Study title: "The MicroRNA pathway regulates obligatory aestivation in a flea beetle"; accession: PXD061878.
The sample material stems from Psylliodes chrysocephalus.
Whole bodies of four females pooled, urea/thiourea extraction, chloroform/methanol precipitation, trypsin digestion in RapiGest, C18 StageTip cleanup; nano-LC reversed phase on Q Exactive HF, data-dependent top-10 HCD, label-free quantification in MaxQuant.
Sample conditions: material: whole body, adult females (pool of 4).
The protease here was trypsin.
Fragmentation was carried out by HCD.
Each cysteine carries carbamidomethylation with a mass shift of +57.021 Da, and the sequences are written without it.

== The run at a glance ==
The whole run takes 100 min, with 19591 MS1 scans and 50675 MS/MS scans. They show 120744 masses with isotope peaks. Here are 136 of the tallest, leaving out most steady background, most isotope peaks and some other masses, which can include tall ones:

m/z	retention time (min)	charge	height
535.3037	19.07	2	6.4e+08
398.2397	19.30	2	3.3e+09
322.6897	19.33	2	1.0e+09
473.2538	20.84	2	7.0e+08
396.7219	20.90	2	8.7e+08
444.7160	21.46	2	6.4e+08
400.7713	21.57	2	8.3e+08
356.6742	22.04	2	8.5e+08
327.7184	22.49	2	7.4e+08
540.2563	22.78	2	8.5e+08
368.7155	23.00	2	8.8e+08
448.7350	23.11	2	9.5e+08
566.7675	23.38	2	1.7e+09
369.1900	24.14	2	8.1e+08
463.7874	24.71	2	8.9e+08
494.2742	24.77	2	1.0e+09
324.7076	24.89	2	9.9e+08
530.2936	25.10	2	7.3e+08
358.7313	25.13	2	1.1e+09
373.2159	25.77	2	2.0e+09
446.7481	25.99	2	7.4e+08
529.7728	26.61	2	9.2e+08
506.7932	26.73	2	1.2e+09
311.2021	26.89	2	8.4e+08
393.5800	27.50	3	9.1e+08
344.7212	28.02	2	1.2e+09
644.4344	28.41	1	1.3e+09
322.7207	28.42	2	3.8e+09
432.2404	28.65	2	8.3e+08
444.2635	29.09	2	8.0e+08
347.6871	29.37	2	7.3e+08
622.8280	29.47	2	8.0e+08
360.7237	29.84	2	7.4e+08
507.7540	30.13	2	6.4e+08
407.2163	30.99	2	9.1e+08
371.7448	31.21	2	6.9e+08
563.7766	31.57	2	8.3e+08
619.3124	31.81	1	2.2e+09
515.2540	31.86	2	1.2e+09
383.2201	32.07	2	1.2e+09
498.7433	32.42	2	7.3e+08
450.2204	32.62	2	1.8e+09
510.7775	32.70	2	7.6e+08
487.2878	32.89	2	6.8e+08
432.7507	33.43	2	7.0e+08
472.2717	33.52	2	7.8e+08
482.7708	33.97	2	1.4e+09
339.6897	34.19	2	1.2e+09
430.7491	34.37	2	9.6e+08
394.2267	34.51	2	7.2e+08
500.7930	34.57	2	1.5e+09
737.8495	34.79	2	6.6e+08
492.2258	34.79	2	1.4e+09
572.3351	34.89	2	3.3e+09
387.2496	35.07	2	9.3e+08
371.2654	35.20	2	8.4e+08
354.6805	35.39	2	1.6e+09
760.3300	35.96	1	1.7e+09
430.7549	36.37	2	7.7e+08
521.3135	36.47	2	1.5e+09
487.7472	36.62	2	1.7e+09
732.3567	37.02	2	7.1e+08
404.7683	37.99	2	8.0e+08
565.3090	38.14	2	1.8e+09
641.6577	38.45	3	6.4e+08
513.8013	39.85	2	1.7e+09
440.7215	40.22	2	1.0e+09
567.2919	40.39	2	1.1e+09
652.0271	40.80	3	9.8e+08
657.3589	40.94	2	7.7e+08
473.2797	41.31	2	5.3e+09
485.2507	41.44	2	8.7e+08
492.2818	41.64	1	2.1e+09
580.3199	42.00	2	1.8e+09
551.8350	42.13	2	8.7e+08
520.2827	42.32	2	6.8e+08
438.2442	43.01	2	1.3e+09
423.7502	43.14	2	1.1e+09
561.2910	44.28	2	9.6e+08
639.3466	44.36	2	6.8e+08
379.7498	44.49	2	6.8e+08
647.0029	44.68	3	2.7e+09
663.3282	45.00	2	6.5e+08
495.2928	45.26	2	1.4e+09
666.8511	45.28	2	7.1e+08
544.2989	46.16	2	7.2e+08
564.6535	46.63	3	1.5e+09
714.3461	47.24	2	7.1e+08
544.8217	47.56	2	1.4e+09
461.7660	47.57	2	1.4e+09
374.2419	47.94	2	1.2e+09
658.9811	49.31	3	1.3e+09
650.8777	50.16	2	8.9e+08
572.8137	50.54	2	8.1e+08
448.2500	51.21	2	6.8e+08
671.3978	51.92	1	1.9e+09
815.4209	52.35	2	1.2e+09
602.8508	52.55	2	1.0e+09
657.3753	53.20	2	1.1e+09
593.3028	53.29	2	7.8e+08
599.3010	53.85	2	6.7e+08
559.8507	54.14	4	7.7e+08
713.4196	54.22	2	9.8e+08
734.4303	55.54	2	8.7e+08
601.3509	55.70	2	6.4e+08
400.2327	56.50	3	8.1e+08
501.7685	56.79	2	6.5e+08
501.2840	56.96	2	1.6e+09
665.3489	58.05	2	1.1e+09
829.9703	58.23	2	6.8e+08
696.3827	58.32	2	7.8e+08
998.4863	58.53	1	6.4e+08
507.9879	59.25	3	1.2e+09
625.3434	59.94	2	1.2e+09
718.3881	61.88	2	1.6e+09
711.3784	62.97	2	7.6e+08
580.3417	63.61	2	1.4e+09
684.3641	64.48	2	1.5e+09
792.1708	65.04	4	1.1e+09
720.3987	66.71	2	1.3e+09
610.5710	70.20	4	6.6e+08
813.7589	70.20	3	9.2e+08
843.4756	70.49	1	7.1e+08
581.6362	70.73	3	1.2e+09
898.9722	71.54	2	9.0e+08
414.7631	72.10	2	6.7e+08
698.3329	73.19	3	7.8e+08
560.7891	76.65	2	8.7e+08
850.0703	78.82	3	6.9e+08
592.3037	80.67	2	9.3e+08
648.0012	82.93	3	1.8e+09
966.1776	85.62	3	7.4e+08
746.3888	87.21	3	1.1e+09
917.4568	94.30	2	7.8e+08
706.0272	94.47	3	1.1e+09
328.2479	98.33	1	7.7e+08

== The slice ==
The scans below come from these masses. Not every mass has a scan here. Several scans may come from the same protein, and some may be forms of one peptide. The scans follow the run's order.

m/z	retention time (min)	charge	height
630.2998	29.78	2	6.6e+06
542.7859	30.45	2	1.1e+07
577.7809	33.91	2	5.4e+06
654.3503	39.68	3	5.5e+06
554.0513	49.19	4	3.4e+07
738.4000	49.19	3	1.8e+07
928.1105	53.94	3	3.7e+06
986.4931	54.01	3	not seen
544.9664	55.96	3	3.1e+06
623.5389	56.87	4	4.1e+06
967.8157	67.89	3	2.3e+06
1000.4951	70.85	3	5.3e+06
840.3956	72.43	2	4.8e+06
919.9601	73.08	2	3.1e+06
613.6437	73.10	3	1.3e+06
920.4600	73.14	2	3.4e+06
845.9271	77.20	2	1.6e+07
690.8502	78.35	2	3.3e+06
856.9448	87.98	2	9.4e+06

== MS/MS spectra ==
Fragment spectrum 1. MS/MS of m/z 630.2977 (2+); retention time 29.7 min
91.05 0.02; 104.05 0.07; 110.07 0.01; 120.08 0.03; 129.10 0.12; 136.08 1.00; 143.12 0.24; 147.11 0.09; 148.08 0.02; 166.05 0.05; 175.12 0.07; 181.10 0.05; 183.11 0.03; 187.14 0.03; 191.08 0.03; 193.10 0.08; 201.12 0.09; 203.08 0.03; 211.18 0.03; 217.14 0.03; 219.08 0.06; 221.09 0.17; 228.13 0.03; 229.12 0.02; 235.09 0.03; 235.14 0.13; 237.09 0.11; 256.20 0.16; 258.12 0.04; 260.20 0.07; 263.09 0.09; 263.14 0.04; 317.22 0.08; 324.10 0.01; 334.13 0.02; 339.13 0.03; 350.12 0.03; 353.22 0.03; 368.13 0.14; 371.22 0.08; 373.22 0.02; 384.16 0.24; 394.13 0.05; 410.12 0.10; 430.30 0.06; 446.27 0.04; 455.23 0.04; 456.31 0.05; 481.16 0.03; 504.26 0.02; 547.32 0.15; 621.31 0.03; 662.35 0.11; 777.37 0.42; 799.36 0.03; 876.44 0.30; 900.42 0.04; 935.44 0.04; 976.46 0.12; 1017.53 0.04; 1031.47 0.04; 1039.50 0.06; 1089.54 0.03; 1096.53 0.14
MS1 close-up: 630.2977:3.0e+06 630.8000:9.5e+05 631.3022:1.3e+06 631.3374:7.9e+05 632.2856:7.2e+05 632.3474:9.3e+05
Marked peaks: 136.08 (immonium Y) | 777.37 (y7+) | 876.44 (y8+) | 384.16 (b3+) | 221.09 (b2+) | 547.32 (y5+) | 1096.53 (y10+) | 235.14 (int YV-CO) | 662.35 (y6+) | 193.10 (a2+) | 175.12 (y1+) | 1039.50 (y9+) | 263.14 (int YV) | 446.27 (y4+)
Interpretation: YGYVDDTGTLR, probability 99%
From: Cuticular protein (PSYICH_LOCUS275, A0A9P0CGM0)

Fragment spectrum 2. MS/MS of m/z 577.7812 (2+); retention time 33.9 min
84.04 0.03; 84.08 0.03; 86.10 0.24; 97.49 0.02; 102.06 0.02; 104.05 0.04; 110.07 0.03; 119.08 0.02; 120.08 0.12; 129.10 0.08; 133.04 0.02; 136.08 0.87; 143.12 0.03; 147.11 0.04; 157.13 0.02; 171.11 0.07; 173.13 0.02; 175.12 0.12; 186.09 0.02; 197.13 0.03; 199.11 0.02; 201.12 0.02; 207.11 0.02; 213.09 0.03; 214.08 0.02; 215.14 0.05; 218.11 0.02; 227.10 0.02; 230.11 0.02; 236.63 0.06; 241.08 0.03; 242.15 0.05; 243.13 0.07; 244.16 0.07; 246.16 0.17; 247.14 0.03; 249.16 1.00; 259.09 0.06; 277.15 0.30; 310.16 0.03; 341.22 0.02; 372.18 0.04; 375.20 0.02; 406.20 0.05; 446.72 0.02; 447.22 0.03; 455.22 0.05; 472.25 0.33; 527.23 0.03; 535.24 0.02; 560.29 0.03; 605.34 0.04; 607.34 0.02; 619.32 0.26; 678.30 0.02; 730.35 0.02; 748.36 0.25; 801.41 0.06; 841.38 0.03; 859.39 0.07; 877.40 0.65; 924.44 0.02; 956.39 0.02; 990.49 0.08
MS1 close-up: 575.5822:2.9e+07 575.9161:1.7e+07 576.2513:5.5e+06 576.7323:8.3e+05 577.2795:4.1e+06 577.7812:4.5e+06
Marked peaks: 249.16 (a2+) | 136.08 (immonium Y) | 877.40 (y7+) | 472.25 (y4+) | 277.15 (b2+) | 619.32 (y5+) | 748.36 (y6+) | 86.10 (immonium L/I) | 246.16 (y2+) | 120.08 (immonium F) | 175.12 (y1+) | 990.49 (y8+) | 243.13 (int LE) | 859.39 (y7-H2O+) | 259.09 (int EE) | 236.63 (y4++) | 455.22 (y4-NH3+) | 215.14 (int LE-CO) | 372.18 (int LEE) | 310.16 (y5++) | 241.08 (int EE-H2O) | 84.04 (immonium E-H2O) | 102.06 (immonium E) | 535.24 (b4+) | 730.35 (y6-H2O+) | 375.20 (y3+) | 227.10 (int PE) | 199.11 (int PE-CO)
Interpretation: YLEEFPEAR at M+1, probability 99%
From: Hcy-binding domain-containing protein (PSYICH_LOCUS9505, A0A9P0CUK6)

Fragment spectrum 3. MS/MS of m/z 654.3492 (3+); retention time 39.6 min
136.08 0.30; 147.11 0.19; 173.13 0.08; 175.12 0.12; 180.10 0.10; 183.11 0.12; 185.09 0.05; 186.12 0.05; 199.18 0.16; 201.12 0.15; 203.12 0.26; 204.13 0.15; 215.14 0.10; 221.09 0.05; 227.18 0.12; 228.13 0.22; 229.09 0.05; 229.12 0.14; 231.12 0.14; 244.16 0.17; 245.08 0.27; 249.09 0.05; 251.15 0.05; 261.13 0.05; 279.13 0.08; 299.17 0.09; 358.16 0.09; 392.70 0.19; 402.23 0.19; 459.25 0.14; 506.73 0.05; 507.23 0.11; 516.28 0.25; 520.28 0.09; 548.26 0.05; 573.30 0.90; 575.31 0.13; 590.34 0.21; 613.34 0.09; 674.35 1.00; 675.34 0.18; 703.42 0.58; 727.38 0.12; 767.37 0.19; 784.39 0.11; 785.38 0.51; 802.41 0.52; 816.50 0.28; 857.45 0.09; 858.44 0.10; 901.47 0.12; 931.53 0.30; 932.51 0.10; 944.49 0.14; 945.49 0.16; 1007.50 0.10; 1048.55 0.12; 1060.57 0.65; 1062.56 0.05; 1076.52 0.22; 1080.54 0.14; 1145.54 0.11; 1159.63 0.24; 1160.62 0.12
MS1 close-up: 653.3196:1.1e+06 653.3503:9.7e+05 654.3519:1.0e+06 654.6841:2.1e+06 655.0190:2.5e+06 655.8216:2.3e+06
Marked peaks: 674.35 (y8+) | 573.30 (y7+) | 1060.57 (b10+) | 703.42 (b7+) | 802.41 (y9+) | 785.38 (y9-NH3+) | 136.08 (immonium Y) | 931.53 (b9+) | 816.50 (b8+) | 245.08 (int DE) | 516.28 (y6+) | 1159.63 (b11+) | 228.13 (int VQ) | 392.70 (y9-H2O++) | 147.11 (y1+) | 402.23 (y4+) | 199.18 (int LL-CO) | 201.12 (int ID-CO) | 204.13 (y2+) | 459.25 (y5+) | 229.12 (int ID) | 901.47 (y10+) | 227.18 (int LL) | 1145.54 (y12+) | 784.39 (y9-H2O+) | 358.16 (int IDE) | 299.17 (int GAGL) | 221.09 (int YG) | 186.12 (y2-H2O+)
Interpretation: KYGAGLLIDEVQTGGGPTGK, probability 99%
From: (S)-3-amino-2-methylpropionate transaminase (PSYICH_LOCUS11877, A0A9P0D638)

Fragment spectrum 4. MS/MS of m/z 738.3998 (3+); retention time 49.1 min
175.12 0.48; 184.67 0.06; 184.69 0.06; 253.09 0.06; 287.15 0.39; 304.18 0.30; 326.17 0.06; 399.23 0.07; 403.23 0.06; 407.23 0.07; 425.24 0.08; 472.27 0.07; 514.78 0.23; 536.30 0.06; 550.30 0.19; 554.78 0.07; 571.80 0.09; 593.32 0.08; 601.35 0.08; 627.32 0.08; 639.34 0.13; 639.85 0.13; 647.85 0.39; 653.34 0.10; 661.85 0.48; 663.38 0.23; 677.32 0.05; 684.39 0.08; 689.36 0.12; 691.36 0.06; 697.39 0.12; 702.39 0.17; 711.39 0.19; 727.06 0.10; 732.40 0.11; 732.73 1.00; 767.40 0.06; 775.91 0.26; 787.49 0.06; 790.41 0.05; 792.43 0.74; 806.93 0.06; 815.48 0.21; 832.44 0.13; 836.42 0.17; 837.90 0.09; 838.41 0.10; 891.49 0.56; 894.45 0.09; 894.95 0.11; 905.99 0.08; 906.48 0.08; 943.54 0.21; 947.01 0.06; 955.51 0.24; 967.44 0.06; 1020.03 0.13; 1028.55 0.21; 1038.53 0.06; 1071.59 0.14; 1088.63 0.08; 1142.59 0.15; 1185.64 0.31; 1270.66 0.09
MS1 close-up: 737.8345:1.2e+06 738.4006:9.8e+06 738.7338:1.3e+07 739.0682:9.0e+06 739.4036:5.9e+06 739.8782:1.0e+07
Marked peaks: 732.73 (parent-NH3+++) | 792.43 (y6+) | 891.49 (y7+) | 661.85 (b11++) | 175.12 (y1+) | 287.15 (b2-NH3+) | 1185.64 (b10+) | 304.18 (b2+) | 775.91 (b13++) | 955.51 (y16++) | 663.38 (y5+) | 514.78 (y8++) | 1028.55 (y8+) | 815.48 (b7+) | 943.54 (b8+) | 711.39 (b12++) | 550.30 (y4+) | 702.39 (b6+) | 1142.59 (y9+) | 1071.59 (b9+) | 832.44 (b14++) | 1020.03 (b17++) | 732.40 (parent-H2O+++) | 653.34 (b11-NH3++) | 571.80 (y9++) | 1270.66 (y10+) | 627.32 (y10-NH3++) | 601.35 (b5+) | 684.39 (b6-H2O+) | 593.32 (b10++) | 905.99 (b15++) | 399.23 (b7-H2O++) | 472.27 (b8++) | 536.30 (b9++) | 403.23 (y3+) | 787.49 (a7+) | 767.40 (b13-NH3++) | 947.01 (y16-NH3++) | 806.93 (y13++)
Interpretation: FRPSLTLQQNHVEIFLDR, probability 99%
From: (S)-3-amino-2-methylpropionate transaminase (PSYICH_LOCUS11877, A0A9P0D638)

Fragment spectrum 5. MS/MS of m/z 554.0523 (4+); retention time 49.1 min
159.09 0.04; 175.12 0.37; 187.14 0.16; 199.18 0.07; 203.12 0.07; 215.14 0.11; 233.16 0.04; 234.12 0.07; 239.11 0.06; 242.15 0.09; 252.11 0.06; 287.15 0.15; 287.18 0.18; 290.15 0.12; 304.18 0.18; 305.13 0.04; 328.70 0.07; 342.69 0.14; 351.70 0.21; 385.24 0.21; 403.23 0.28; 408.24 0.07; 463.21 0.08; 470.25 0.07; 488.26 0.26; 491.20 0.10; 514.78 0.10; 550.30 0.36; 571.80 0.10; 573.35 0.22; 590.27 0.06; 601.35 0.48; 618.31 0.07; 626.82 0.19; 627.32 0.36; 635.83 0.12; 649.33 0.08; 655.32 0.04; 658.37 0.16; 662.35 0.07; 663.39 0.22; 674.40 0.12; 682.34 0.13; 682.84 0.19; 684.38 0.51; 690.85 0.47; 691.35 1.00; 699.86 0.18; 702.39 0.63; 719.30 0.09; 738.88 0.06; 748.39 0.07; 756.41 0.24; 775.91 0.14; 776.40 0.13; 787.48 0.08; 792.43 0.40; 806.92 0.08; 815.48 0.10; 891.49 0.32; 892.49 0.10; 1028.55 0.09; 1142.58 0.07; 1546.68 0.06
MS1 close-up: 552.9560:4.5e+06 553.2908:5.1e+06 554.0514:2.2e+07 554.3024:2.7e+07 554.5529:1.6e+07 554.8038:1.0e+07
Same neutral mass as scan 4, at another charge and at about the same time. The peaks in common include scan 4's y4+, y5+, y6+, y7+, y8+, y8++, y9++ and y13++.
Marked peaks: 691.35 (y11-NH3++) | 702.39 (b6+) | 684.38 (b6-H2O+) | 601.35 (b5+) | 690.85 (y11-H2O++) | 792.43 (y6+) | 175.12 (y1+) | 627.32 (y10-NH3++) | 550.30 (y4+) | 891.49 (y7+) | 403.23 (y3+) | 488.26 (b4+) | 756.41 (y12++) | 573.35 (a5+) | 663.39 (y5+) | 351.70 (b6++) | 626.82 (y10-H2O++) | 699.86 (y11++) | 304.18 (b2+) | 187.14 (int LT-CO) | 287.15 (b2-NH3+) | 342.69 (b6-H2O++) | 775.91 (b13++) | 674.40 (a6+) | 290.15 (y2+) | 635.83 (y10++) | 215.14 (int LT) | 571.80 (y9++) | 815.48 (b7+) | 514.78 (y8++) | 242.15 (int LQ) | 1028.55 (y8+) | 806.92 (y13++) | 787.48 (a7+) | 470.25 (b4-H2O+) | 408.24 (b7++) | 252.11 (int NH)
Interpretation: FRPSLTLQQNHVEIFLDR, probability 99%
From: (S)-3-amino-2-methylpropionate transaminase (PSYICH_LOCUS11877, A0A9P0D638)

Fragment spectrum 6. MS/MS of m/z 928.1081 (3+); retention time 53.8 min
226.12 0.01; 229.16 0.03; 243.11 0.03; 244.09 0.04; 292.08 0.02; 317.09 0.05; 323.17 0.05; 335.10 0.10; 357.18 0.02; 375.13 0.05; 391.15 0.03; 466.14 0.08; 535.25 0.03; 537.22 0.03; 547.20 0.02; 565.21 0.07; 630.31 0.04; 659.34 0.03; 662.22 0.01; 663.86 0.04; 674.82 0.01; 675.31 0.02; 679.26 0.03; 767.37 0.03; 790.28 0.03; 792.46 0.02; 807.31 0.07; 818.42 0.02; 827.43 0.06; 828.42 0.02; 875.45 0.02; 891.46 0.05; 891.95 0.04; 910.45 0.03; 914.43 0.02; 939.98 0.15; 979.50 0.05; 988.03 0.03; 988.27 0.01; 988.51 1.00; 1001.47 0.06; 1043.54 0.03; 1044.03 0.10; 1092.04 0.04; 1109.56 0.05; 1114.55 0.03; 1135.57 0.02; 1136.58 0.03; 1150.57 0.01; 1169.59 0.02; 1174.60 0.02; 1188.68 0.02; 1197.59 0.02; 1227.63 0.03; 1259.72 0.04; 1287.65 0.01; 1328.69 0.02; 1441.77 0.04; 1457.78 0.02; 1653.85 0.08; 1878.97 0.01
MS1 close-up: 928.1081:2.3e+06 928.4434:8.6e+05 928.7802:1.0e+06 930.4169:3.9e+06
Marked peaks: 988.51 (y19++) | 939.98 (y18++) | 335.10 (b3+) | 1044.03 (y20-NH3++) | 466.14 (b4+) | 1653.85 (y15+) | 807.31 (b7+) | 565.21 (b5+) | 1001.47 (y9+) | 827.43 (y15++) | 979.50 (y19-H2O++) | 1109.56 (y21++) | 323.17 (int QPP) | 891.46 (y17++) | 317.09 (b3-H2O+) | 630.31 (y6+) | 1441.77 (y13+) | 535.25 (int PPGAPD) | 1114.55 (y10+) | 767.37 (y7+) | 391.15 (int CMV) | 1043.54 (y20-H2O++) | 243.11 (int NQ) | 679.26 (b6+) | 1227.63 (y11+) | 547.20 (b5-H2O+) | 292.08 (int CM) | 914.43 (y8+) | 818.42 (y15-H2O++) | 1328.69 (y12+) | 226.12 (int QP) | 662.22 (b6-NH3+) | 1878.97 (y18+) | 1150.57 (y22-NH3++)
Interpretation: SSCMVNQPPGAPDLTLLSFHGGFHGR, probability 99%
From: (S)-3-amino-2-methylpropionate transaminase (PSYICH_LOCUS11877, A0A9P0D638)

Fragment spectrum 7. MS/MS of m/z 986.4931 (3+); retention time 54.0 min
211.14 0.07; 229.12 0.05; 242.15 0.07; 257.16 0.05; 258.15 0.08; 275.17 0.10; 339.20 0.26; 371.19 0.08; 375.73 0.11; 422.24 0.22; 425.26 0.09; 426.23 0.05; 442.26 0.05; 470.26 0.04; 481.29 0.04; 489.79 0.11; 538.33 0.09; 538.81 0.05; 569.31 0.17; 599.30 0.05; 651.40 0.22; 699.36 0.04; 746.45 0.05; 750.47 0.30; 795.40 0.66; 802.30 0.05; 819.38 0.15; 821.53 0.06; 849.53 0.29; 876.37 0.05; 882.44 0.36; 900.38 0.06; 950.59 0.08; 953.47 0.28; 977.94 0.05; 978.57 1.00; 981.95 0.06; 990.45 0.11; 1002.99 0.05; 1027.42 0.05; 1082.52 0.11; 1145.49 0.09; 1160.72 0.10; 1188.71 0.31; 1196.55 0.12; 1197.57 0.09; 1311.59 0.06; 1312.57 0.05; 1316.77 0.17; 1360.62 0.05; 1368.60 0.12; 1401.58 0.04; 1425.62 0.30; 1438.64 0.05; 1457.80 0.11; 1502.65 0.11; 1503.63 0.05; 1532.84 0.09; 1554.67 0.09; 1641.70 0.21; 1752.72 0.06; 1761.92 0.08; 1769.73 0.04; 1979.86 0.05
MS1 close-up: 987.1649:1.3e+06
Marked peaks: 978.57 (b10+) | 795.40 (y6+) | 882.44 (y7+) | 1188.71 (b12+) | 750.47 (b8+) | 1425.62 (y13+) | 849.53 (b9+) | 953.47 (y8+) | 339.20 (int PIQ) | 422.24 (y3+) | 651.40 (b7+) | 1641.70 (y15+) | 569.31 (y4+) | 1316.77 (b13+) | 1368.60 (y12+) | 1196.55 (y10+) | 990.45 (y18++) | 375.73 (b8++) | 489.79 (b10++) | 1082.52 (y9+) | 1160.72 (a12+) | 275.17 (y2+) | 425.26 (b9++) | 538.33 (b11++) | 1554.67 (y14+) | 1532.84 (b15+) | 1761.92 (b18+) | 258.15 (y2-NH3+) | 211.14 (int PI) | 242.15 (int IQ) | 981.95 (y18-NH3++) | 1311.59 (y11+) | 1752.72 (y16-NH3+) | 257.16 (y2-H2O+) | 1002.99 (b20++) | 229.12 (int VE) | 876.37 (y16-H2O++) | 426.23 (int PIQS) | 481.29 (b5+)
Interpretation: GRPVAGIVVEPIQSEGGDNEASPEFFQK, probability 99%
From: (S)-3-amino-2-methylpropionate transaminase (PSYICH_LOCUS11877, A0A9P0D638)

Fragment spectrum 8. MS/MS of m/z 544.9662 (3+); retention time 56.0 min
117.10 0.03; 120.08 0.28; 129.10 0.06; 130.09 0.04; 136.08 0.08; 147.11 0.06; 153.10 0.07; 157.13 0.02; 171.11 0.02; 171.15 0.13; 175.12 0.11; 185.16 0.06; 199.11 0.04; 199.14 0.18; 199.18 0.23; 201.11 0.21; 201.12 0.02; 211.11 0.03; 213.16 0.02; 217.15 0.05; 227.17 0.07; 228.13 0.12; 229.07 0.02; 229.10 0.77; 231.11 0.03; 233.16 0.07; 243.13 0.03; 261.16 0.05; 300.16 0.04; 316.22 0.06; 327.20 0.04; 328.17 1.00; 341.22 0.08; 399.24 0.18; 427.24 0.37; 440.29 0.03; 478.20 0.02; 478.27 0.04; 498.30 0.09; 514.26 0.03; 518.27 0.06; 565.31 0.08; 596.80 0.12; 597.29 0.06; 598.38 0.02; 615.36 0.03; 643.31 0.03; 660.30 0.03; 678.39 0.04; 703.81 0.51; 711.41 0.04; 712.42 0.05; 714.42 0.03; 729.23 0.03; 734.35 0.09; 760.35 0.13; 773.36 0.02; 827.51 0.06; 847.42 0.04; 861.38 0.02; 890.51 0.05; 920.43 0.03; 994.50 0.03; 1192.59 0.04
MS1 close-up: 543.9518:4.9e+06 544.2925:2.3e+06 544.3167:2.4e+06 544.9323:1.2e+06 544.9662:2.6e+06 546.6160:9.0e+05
Marked peaks: 120.08 (immonium F) | 228.13 (b2+) | 596.80 (y10++) | 734.35 (y6+) | 147.11 (y1+) | 518.27 (y4+) | 129.10 (y1-H2O+) | 1192.59 (y10+) | 130.09 (y1-NH3+) | 847.42 (y7+) | 327.20 (b3+) | 211.11 (b2-NH3+) | 440.29 (b4+) | 994.50 (y8+)
Interpretation: VQVLPTFLSESFHK at M+1, probability 95%
From: MYND-type domain-containing protein (PSYICH_LOCUS2665, A0A9P0CNN4)

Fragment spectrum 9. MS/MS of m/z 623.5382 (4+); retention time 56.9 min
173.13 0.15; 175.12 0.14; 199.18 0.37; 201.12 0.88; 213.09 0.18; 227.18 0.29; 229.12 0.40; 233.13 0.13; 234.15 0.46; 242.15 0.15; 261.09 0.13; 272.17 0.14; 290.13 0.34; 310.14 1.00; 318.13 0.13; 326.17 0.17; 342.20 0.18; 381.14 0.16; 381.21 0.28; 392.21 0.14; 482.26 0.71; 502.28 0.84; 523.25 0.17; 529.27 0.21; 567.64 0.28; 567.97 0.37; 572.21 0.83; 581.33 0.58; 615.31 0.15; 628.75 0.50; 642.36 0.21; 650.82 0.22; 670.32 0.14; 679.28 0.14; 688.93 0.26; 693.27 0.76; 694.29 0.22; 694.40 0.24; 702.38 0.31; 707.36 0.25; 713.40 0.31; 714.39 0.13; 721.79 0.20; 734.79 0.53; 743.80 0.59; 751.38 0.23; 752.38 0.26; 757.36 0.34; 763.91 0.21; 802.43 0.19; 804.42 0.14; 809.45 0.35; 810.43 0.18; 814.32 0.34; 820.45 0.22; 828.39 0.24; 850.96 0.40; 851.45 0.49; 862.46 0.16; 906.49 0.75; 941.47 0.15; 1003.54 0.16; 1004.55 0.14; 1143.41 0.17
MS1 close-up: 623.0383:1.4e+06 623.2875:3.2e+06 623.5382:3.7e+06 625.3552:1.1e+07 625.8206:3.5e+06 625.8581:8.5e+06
Marked peaks: 310.14 (int PPD) | 201.12 (int VT) | 502.28 (y9++) | 572.21 (b8++) | 693.27 (b10++) | 906.49 (y8+) | 482.26 (y4+) | 743.80 (b11++) | 581.33 (y5+) | 734.79 (b11-H2O++) | 628.75 (b9++) | 234.15 (y2+) | 229.12 (int DL) | 809.45 (y7+) | 290.13 (a2+) | 381.21 (y3+) | 213.09 (int PD) | 1143.41 (b8+) | 326.17 (int PDI) | 1003.54 (y9+) | 173.13 (int VT-CO) | 318.13 (b2+)
Interpretation: MWCHEHFDLETPPDIVTFSK at M+2, probability 99%
From: (S)-3-amino-2-methylpropionate transaminase (PSYICH_LOCUS11877, A0A9P0D638)

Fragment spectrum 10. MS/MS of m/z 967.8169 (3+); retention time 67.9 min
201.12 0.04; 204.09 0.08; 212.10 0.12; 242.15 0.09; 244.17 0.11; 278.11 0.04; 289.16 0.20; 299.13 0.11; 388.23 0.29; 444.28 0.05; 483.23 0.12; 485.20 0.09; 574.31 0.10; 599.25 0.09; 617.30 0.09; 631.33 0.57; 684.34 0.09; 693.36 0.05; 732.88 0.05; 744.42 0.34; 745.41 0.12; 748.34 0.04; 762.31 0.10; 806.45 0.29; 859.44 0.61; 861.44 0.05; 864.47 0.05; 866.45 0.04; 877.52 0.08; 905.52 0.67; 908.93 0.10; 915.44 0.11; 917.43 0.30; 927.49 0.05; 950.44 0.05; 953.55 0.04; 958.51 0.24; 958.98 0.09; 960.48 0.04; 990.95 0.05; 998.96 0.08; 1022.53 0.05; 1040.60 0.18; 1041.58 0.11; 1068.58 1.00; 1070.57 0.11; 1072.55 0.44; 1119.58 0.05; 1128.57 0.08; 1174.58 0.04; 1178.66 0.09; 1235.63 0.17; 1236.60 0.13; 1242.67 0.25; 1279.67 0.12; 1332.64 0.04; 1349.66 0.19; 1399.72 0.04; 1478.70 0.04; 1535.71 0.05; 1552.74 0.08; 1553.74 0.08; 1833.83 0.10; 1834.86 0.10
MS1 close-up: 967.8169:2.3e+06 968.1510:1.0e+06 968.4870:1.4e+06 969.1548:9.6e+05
Marked peaks: 1068.58 (b9+) | 905.52 (b8+) | 859.44 (y7+) | 631.33 (y5+) | 1072.55 (y9+) | 744.42 (y6+) | 917.43 (y16++) | 388.23 (y3+) | 806.45 (b7+) | 958.51 (y8+) | 289.16 (y2+) | 1349.66 (y11+) | 1235.63 (y10+) | 212.10 (int NP) | 1279.67 (b11+) | 483.23 (b4+) | 299.13 (a3+) | 915.44 (b16++) | 574.31 (y4+) | 1833.83 (y16+) | 599.25 (int PNSGEN) | 485.20 (int PNSGE) | 998.96 (y17++) | 877.52 (a8+) | 1535.71 (y13+) | 693.36 (b6+) | 278.11 (int NY) | 1332.64 (y11-NH3+) | 1478.70 (y12+)
Interpretation: DNPRPLIVYPNSGENYNVDLGWVNR, probability 99%
From: Hcy-binding domain-containing protein (PSYICH_LOCUS9505, A0A9P0CUK6)

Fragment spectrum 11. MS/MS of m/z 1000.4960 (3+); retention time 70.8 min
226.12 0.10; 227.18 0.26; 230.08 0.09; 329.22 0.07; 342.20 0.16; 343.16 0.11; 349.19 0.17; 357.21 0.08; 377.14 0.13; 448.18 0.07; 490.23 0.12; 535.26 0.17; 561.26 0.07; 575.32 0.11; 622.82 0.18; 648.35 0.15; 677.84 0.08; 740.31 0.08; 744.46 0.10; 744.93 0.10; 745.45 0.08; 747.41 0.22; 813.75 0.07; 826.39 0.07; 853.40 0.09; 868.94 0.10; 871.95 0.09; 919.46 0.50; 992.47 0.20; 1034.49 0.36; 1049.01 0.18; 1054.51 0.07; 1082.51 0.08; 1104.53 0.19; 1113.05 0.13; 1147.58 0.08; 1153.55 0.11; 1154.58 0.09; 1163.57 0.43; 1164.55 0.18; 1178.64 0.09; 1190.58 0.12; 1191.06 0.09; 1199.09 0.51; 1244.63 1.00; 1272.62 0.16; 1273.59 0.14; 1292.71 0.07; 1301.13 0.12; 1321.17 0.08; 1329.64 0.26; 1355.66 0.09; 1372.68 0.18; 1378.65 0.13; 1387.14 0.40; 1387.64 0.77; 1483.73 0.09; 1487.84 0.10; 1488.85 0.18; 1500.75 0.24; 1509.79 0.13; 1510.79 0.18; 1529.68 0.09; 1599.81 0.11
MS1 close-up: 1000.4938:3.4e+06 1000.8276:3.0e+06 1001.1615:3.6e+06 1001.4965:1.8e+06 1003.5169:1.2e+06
Marked peaks: 1244.63 (y11+) | 1387.64 (y25++ isotope) | 1199.09 (y21++) | 919.46 (y8+) | 1163.57 (y20++) | 1387.14 (y25++) | 1034.49 (y9+) | 1329.64 (y24++) | 227.18 (b2+) | 1500.75 (y13+) | 747.41 (y6+) | 992.47 (y17++) | 1104.53 (y19-NH3++) | 622.82 (y11++) | 1372.68 (y12+) | 1049.01 (y18++) | 349.19 (y3+) | 535.26 (y4+) | 342.20 (b3+) | 1272.62 (y22++) | 648.35 (y5+) | 1113.05 (y19++) | 1378.65 (y25-NH3++) | 377.14 (int DGGF) | 1301.13 (y23++) | 1190.58 (y21-NH3++) | 343.16 (int LDGG) | 1599.81 (y14+) | 868.94 (y15++) | 226.12 (int QP) | 1355.66 (y12-NH3+) | 230.08 (int DGG) | 1483.73 (y13-NH3+) | 677.84 (y12-H2O++) | 1147.58 (y10+)
Interpretation: LLDGGFATQLSCHVQQPIDGDVLWSSR, probability 99%
From: Hcy-binding domain-containing protein (PSYICH_LOCUS9505, A0A9P0CUK6)

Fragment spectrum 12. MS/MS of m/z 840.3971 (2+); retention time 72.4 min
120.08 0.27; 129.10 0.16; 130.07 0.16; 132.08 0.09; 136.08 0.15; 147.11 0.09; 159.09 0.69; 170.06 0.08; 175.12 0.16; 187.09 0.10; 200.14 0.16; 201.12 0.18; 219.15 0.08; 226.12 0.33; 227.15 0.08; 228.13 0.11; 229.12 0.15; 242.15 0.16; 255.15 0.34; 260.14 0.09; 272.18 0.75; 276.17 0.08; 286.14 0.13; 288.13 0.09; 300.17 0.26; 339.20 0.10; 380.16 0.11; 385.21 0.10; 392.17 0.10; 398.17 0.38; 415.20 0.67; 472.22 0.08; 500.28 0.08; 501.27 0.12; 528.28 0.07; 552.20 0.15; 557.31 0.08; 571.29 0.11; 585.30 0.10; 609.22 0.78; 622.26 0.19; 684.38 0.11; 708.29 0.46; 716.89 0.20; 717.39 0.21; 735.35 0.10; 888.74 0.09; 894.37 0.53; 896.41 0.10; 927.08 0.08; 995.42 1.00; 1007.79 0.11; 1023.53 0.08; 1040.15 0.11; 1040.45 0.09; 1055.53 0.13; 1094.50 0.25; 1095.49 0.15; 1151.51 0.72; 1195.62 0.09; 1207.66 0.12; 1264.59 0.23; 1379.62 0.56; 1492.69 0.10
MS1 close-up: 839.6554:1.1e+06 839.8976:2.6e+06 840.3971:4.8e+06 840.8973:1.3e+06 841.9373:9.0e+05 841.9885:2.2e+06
Marked peaks: 995.42 (y8+) | 609.22 (y5+) | 272.18 (a2+) | 1151.51 (y10+) | 159.09 (immonium W) | 415.20 (b3+) | 1379.62 (y12+) | 894.37 (y7+) | 708.29 (y6+) | 300.17 (b2+) | 1264.59 (y11+) | 201.12 (int VT) | 175.12 (y1+) | 552.20 (y4+) | 229.12 (int LD) | 286.14 (int DLG) | 684.38 (b6+) | 585.30 (b5+) | 1492.69 (y13+) | 385.21 (int DLGV) | 500.28 (a4+) | 557.31 (a5+) | 528.28 (b4+)
Interpretation: WLDLGVTWVGGCCR at M+1, probability 99%
From: Hcy-binding domain-containing protein (PSYICH_LOCUS9505, A0A9P0CUK6)

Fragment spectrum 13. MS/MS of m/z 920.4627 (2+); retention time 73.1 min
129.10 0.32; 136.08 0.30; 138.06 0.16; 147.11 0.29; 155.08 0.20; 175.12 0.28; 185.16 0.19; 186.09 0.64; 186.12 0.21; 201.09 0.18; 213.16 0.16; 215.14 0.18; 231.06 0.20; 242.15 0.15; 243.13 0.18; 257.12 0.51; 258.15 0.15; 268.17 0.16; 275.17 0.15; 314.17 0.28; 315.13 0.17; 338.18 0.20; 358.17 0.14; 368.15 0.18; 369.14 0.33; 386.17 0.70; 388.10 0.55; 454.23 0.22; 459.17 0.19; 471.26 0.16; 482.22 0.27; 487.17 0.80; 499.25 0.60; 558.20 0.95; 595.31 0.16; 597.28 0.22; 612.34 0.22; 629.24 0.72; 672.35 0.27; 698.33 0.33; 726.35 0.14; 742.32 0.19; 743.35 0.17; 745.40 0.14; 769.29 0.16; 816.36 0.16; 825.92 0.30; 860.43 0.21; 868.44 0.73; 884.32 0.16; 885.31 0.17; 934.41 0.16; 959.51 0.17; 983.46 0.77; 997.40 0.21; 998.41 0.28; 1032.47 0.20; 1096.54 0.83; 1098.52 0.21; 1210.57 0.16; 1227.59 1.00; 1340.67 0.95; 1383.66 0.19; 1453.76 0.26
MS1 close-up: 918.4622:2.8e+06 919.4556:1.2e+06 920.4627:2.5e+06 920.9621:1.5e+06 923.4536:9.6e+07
Marked peaks: 1227.59 (y10+) | 1340.67 (y11+) | 1096.54 (y9+) | 983.46 (y8+) | 868.44 (y7+) | 386.17 (b4+) | 186.09 (b2+) | 499.25 (b5+) | 257.12 (b3+) | 369.14 (b4-NH3+) | 698.33 (y5+) | 136.08 (immonium Y) | 314.17 (int AEI) | 175.12 (y1+) | 482.22 (b5-NH3+) | 1453.76 (y12+) | 597.28 (y4+) | 612.34 (b6+) | 338.18 (y2+) | 368.15 (b4-H2O+) | 201.09 (int AE) | 215.14 (int LT) | 243.13 (int EI) | 315.13 (int NAE) | 471.26 (a5+) | 595.31 (b6-NH3+) | 1210.57 (y10-NH3+) | 726.35 (b7-NH3+) | 358.17 (a4+)
Interpretation: ANAEIIMLDGLTCVYR at M+1, probability 98%
From: Coatomer subunit zeta (PSYICH_LOCUS2303, A0A9P0CNB2)

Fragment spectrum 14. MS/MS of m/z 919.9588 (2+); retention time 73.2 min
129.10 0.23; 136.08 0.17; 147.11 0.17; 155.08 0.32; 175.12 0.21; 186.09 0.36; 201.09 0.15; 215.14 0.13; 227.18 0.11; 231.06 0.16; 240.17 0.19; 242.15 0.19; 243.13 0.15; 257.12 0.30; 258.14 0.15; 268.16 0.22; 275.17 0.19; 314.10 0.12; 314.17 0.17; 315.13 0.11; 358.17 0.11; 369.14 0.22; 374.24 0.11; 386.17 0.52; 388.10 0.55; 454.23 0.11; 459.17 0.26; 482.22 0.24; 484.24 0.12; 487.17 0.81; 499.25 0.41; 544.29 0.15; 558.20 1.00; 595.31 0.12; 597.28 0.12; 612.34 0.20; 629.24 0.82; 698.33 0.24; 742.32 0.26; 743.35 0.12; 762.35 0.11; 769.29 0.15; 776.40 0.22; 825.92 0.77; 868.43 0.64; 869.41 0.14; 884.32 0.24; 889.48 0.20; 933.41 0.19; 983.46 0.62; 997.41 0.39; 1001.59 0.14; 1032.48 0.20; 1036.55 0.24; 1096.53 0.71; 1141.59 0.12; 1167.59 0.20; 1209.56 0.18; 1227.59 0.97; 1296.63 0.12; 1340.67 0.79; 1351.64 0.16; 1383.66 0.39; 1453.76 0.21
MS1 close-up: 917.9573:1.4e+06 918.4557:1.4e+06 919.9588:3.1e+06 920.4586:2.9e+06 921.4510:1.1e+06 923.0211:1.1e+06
Marked peaks: 1227.59 (y10+) | 1340.67 (y11+) | 868.43 (y7+) | 983.46 (y8+) | 386.17 (b4+) | 499.25 (b5+) | 186.09 (b2+) | 257.12 (b3+) | 698.33 (y5+) | 482.22 (b5-NH3+) | 369.14 (b4-NH3+) | 175.12 (y1+) | 1453.76 (y12+) | 612.34 (b6+) | 1209.56 (y10-H2O+) | 136.08 (immonium Y) | 314.17 (int AEI) | 243.13 (int EI) | 201.09 (int AE) | 215.14 (int LT) | 1141.59 (b11+) | 597.28 (y4+) | 595.31 (b6-NH3+) | 358.17 (a4+) | 227.18 (int II) | 315.13 (int NAE)
Interpretation: ANAEIIMLDGLTCVYR, probability 99%
From: Coatomer subunit zeta (PSYICH_LOCUS2303, A0A9P0CNB2)

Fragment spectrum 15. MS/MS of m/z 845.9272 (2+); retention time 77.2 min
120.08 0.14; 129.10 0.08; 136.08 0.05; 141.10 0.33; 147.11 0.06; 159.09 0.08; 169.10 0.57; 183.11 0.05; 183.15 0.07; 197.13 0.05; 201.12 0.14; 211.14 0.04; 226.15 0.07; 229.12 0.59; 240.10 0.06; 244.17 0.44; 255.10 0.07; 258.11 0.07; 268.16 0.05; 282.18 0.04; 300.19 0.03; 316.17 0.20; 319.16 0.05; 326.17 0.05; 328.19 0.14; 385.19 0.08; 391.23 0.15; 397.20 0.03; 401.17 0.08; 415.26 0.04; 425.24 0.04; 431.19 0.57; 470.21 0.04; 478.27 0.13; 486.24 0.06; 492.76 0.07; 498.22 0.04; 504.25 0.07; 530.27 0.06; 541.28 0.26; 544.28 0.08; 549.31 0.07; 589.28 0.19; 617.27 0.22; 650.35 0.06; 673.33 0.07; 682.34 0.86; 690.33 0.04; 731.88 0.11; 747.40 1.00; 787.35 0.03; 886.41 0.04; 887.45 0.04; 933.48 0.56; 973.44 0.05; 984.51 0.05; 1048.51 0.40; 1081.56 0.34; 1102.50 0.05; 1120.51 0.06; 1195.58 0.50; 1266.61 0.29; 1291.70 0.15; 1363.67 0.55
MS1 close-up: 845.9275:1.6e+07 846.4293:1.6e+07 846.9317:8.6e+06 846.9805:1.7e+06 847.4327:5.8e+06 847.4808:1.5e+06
Marked peaks: 747.40 (y7+) | 682.34 (y12++) | 229.12 (b2+) | 431.19 (int PAFD) | 169.10 (int PA) | 933.48 (y8+) | 1363.67 (y12+) | 1195.58 (y10+) | 244.17 (y2+) | 1048.51 (y9+) | 141.10 (int PA-CO) | 1266.61 (y11+) | 617.27 (int PAFDW) | 316.17 (int PAF) | 391.23 (y3+) | 328.19 (b3+) | 201.12 (a2+) | 120.08 (immonium F) | 478.27 (y4+) | 731.88 (y13++) | 159.09 (immonium W) | 385.19 (int WPT) | 129.10 (y1-H2O+) | 549.31 (y5+) | 504.25 (int PTASF) | 226.15 (y2-H2O+) | 673.33 (y12-H2O++) | 147.11 (y1+) | 650.35 (y6+) | 268.16 (int VPA) | 197.13 (int VP) | 425.24 (b4+) | 300.19 (a3+)
Interpretation: LDVPAFDWPTASFPK, probability 99%
From: (S)-3-amino-2-methylpropionate transaminase (PSYICH_LOCUS11877, A0A9P0D638)

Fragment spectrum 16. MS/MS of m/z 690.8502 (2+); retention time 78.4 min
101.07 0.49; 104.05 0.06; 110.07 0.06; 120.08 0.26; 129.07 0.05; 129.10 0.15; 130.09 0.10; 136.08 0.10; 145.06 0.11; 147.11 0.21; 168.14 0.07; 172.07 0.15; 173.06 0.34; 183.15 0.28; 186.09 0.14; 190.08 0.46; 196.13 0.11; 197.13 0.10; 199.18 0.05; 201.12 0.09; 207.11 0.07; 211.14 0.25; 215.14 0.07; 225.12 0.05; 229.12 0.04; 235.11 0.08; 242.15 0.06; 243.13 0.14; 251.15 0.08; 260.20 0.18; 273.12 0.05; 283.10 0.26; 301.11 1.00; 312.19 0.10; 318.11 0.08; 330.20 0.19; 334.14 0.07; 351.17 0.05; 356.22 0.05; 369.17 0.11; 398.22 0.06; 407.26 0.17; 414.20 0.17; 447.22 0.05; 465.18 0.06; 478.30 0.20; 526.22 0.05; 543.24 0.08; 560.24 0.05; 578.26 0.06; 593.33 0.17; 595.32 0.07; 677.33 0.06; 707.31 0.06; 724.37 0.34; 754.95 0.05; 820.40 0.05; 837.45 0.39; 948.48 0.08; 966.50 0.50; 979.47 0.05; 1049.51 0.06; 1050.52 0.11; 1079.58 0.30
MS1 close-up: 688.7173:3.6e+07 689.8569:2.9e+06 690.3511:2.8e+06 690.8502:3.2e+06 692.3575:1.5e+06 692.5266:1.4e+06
Marked peaks: 301.11 (b3+) | 966.50 (y8+) | 101.07 (immonium Q) | 837.45 (y7+) | 173.06 (b2+) | 724.37 (y6+) | 1079.58 (y9+) | 120.08 (immonium F) | 283.10 (b3-H2O+) | 147.11 (y1+) | 478.30 (y4+) | 260.20 (y2+) | 407.26 (y3+) | 414.20 (b4+) | 593.33 (y5+) | 129.10 (y1-H2O+) | 186.09 (int GQ) | 243.13 (int LE) | 145.06 (a2+) | 130.09 (y1-NH3+) | 543.24 (b5+) | 948.48 (y8-H2O+) | 318.11 (int MDA) | 595.32 (y10-H2O++) | 334.14 (int DAF) | 215.14 (int LE-CO) | 242.15 (int QL) | 104.05 (immonium M) | 465.18 (int MDAF) | 447.22 (int DAFL) | 526.22 (b5-NH3+) | 273.12 (a3+) | 356.22 (int LEI) | 225.12 (int LE-H2O)
Interpretation: DGQLEIMDAFLK at M+1, probability 99%
From: MYND-type domain-containing protein (PSYICH_LOCUS2665, A0A9P0CNN4)

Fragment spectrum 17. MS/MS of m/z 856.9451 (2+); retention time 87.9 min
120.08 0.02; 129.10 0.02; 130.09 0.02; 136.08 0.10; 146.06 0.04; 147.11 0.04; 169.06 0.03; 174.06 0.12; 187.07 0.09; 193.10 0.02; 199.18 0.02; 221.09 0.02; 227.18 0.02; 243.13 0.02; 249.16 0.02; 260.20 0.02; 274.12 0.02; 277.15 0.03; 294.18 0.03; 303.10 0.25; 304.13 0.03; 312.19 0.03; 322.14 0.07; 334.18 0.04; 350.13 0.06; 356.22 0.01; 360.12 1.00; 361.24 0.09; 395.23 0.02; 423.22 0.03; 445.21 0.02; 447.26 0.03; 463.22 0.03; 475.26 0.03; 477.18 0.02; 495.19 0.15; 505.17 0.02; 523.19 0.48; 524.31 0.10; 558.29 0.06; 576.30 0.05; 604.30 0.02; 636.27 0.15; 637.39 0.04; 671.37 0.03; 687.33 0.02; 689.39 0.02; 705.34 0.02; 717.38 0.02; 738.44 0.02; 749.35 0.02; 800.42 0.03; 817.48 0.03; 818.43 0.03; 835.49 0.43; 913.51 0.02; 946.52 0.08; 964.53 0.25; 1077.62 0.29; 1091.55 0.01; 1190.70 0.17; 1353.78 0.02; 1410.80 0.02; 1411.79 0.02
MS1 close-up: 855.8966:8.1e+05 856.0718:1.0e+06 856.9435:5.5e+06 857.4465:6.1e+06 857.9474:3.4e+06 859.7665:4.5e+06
Marked peaks: 360.12 (b3+) | 523.19 (b4+) | 835.49 (y7+) | 1077.62 (y9+) | 964.53 (y8+) | 303.10 (b2+) | 1190.70 (y10+) | 636.27 (b5+) | 495.19 (a4+) | 174.06 (b1+) | 136.08 (immonium Y) | 524.31 (y4+) | 361.24 (y3+) | 187.07 (int EG) | 946.52 (y8-H2O+) | 350.13 (int EGY) | 576.30 (int PTLYT) | 147.11 (y1+) | 146.06 (a1+) | 334.18 (int GYL) | 637.39 (y5+) | 312.19 (int PTL) | 475.26 (int PTLY) | 447.26 (int GYLL) | 463.22 (int EGYL) | 277.15 (int YL) | 294.18 (int PTL-H2O) | 169.06 (int EG-H2O) | 817.48 (y7-H2O+) | 130.09 (y1-NH3+) | 227.18 (int LL) | 249.16 (int YL-CO) | 260.20 (y2+) | 199.18 (int LL-CO) | 221.09 (int GY) | 689.39 (int PTLYTI) | 243.13 (int LE) | 738.44 (y6+) | 129.10 (y1-H2O+) | 505.17 (b4-H2O+) | 193.10 (int GY-CO) | 749.35 (b6+) | 356.22 (int LLE)
Interpretation: [Acetyl]-MEGYLLEPTLYTIK, probability 99%
From: Coatomer subunit zeta (PSYICH_LOCUS2303, A0A9P0CNB2)

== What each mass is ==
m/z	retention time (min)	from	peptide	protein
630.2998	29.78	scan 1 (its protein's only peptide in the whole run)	YGYVDDTGTLR	Cuticular protein (A0A9P0CGM0) (rests on one peptide)
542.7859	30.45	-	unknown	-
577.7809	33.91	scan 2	YLEEFPEAR at M+1	Hcy-binding domain-containing protein (A0A9P0CUK6)
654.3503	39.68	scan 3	KYGAGLLIDEVQTGGGPTGK	(S)-3-amino-2-methylpropionate transaminase (A0A9P0D638)
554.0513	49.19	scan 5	FRPSLTLQQNHVEIFLDR	(S)-3-amino-2-methylpropionate transaminase (A0A9P0D638)
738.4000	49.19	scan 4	FRPSLTLQQNHVEIFLDR	(S)-3-amino-2-methylpropionate transaminase (A0A9P0D638)
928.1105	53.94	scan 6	SSCMVNQPPGAPDLTLLSFHGGFHGR	(S)-3-amino-2-methylpropionate transaminase (A0A9P0D638)
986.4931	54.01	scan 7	GRPVAGIVVEPIQSEGGDNEASPEFFQK	(S)-3-amino-2-methylpropionate transaminase (A0A9P0D638)
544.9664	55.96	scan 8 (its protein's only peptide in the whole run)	VQVLPTFLSESFHK at M+1	MYND-type domain-containing protein (A0A9P0CNN4) (rests on one peptide)
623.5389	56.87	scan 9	MWCHEHFDLETPPDIVTFSK at M+2	(S)-3-amino-2-methylpropionate transaminase (A0A9P0D638)
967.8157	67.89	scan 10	DNPRPLIVYPNSGENYNVDLGWVNR	Hcy-binding domain-containing protein (A0A9P0CUK6)
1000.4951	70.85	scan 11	LLDGGFATQLSCHVQQPIDGDVLWSSR	Hcy-binding domain-containing protein (A0A9P0CUK6)
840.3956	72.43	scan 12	WLDLGVTWVGGCCR at M+1	Hcy-binding domain-containing protein (A0A9P0CUK6)
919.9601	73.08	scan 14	ANAEIIMLDGLTCVYR	Coatomer subunit zeta (A0A9P0CNB2)
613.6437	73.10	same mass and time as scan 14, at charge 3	ANAEIIMLDGLTCVYR	Coatomer subunit zeta (A0A9P0CNB2)
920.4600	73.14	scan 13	ANAEIIMLDGLTCVYR at M+1	Coatomer subunit zeta (A0A9P0CNB2)
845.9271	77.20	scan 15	LDVPAFDWPTASFPK	(S)-3-amino-2-methylpropionate transaminase (A0A9P0D638)
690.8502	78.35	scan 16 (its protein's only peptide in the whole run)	DGQLEIMDAFLK at M+1	MYND-type domain-containing protein (A0A9P0CNN4) (rests on one peptide)
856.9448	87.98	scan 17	[Acetyl]-MEGYLLEPTLYTIK	Coatomer subunit zeta (A0A9P0CNB2)

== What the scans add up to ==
- Scans 2, 10, 11 and 12: 4 peptides of Hcy-binding domain-containing protein (PSYICH_LOCUS9505, A0A9P0CUK6). These scans cover residues 35-61, 126-134, 274-298 and 311-324 of its 346 residues.
- Scans 3, 4, 5, 6, 7, 9 and 15: 6 peptides of (S)-3-amino-2-methylpropionate transaminase (PSYICH_LOCUS11877, A0A9P0D638). These scans cover residues 185-210, 226-240, 274-301, 308-347 and 464-481 of its 490 residues.
- Scans 8 and 16: 2 peptides of MYND-type domain-containing protein (PSYICH_LOCUS2665, A0A9P0CNN4). These scans cover residues 153-166 and 267-278 of its 396 residues.
- Scans 13, 14 and 17: 2 peptides of Coatomer subunit zeta (PSYICH_LOCUS2303, A0A9P0CNB2). These scans cover residues 1-14 and 56-71 of its 178 residues.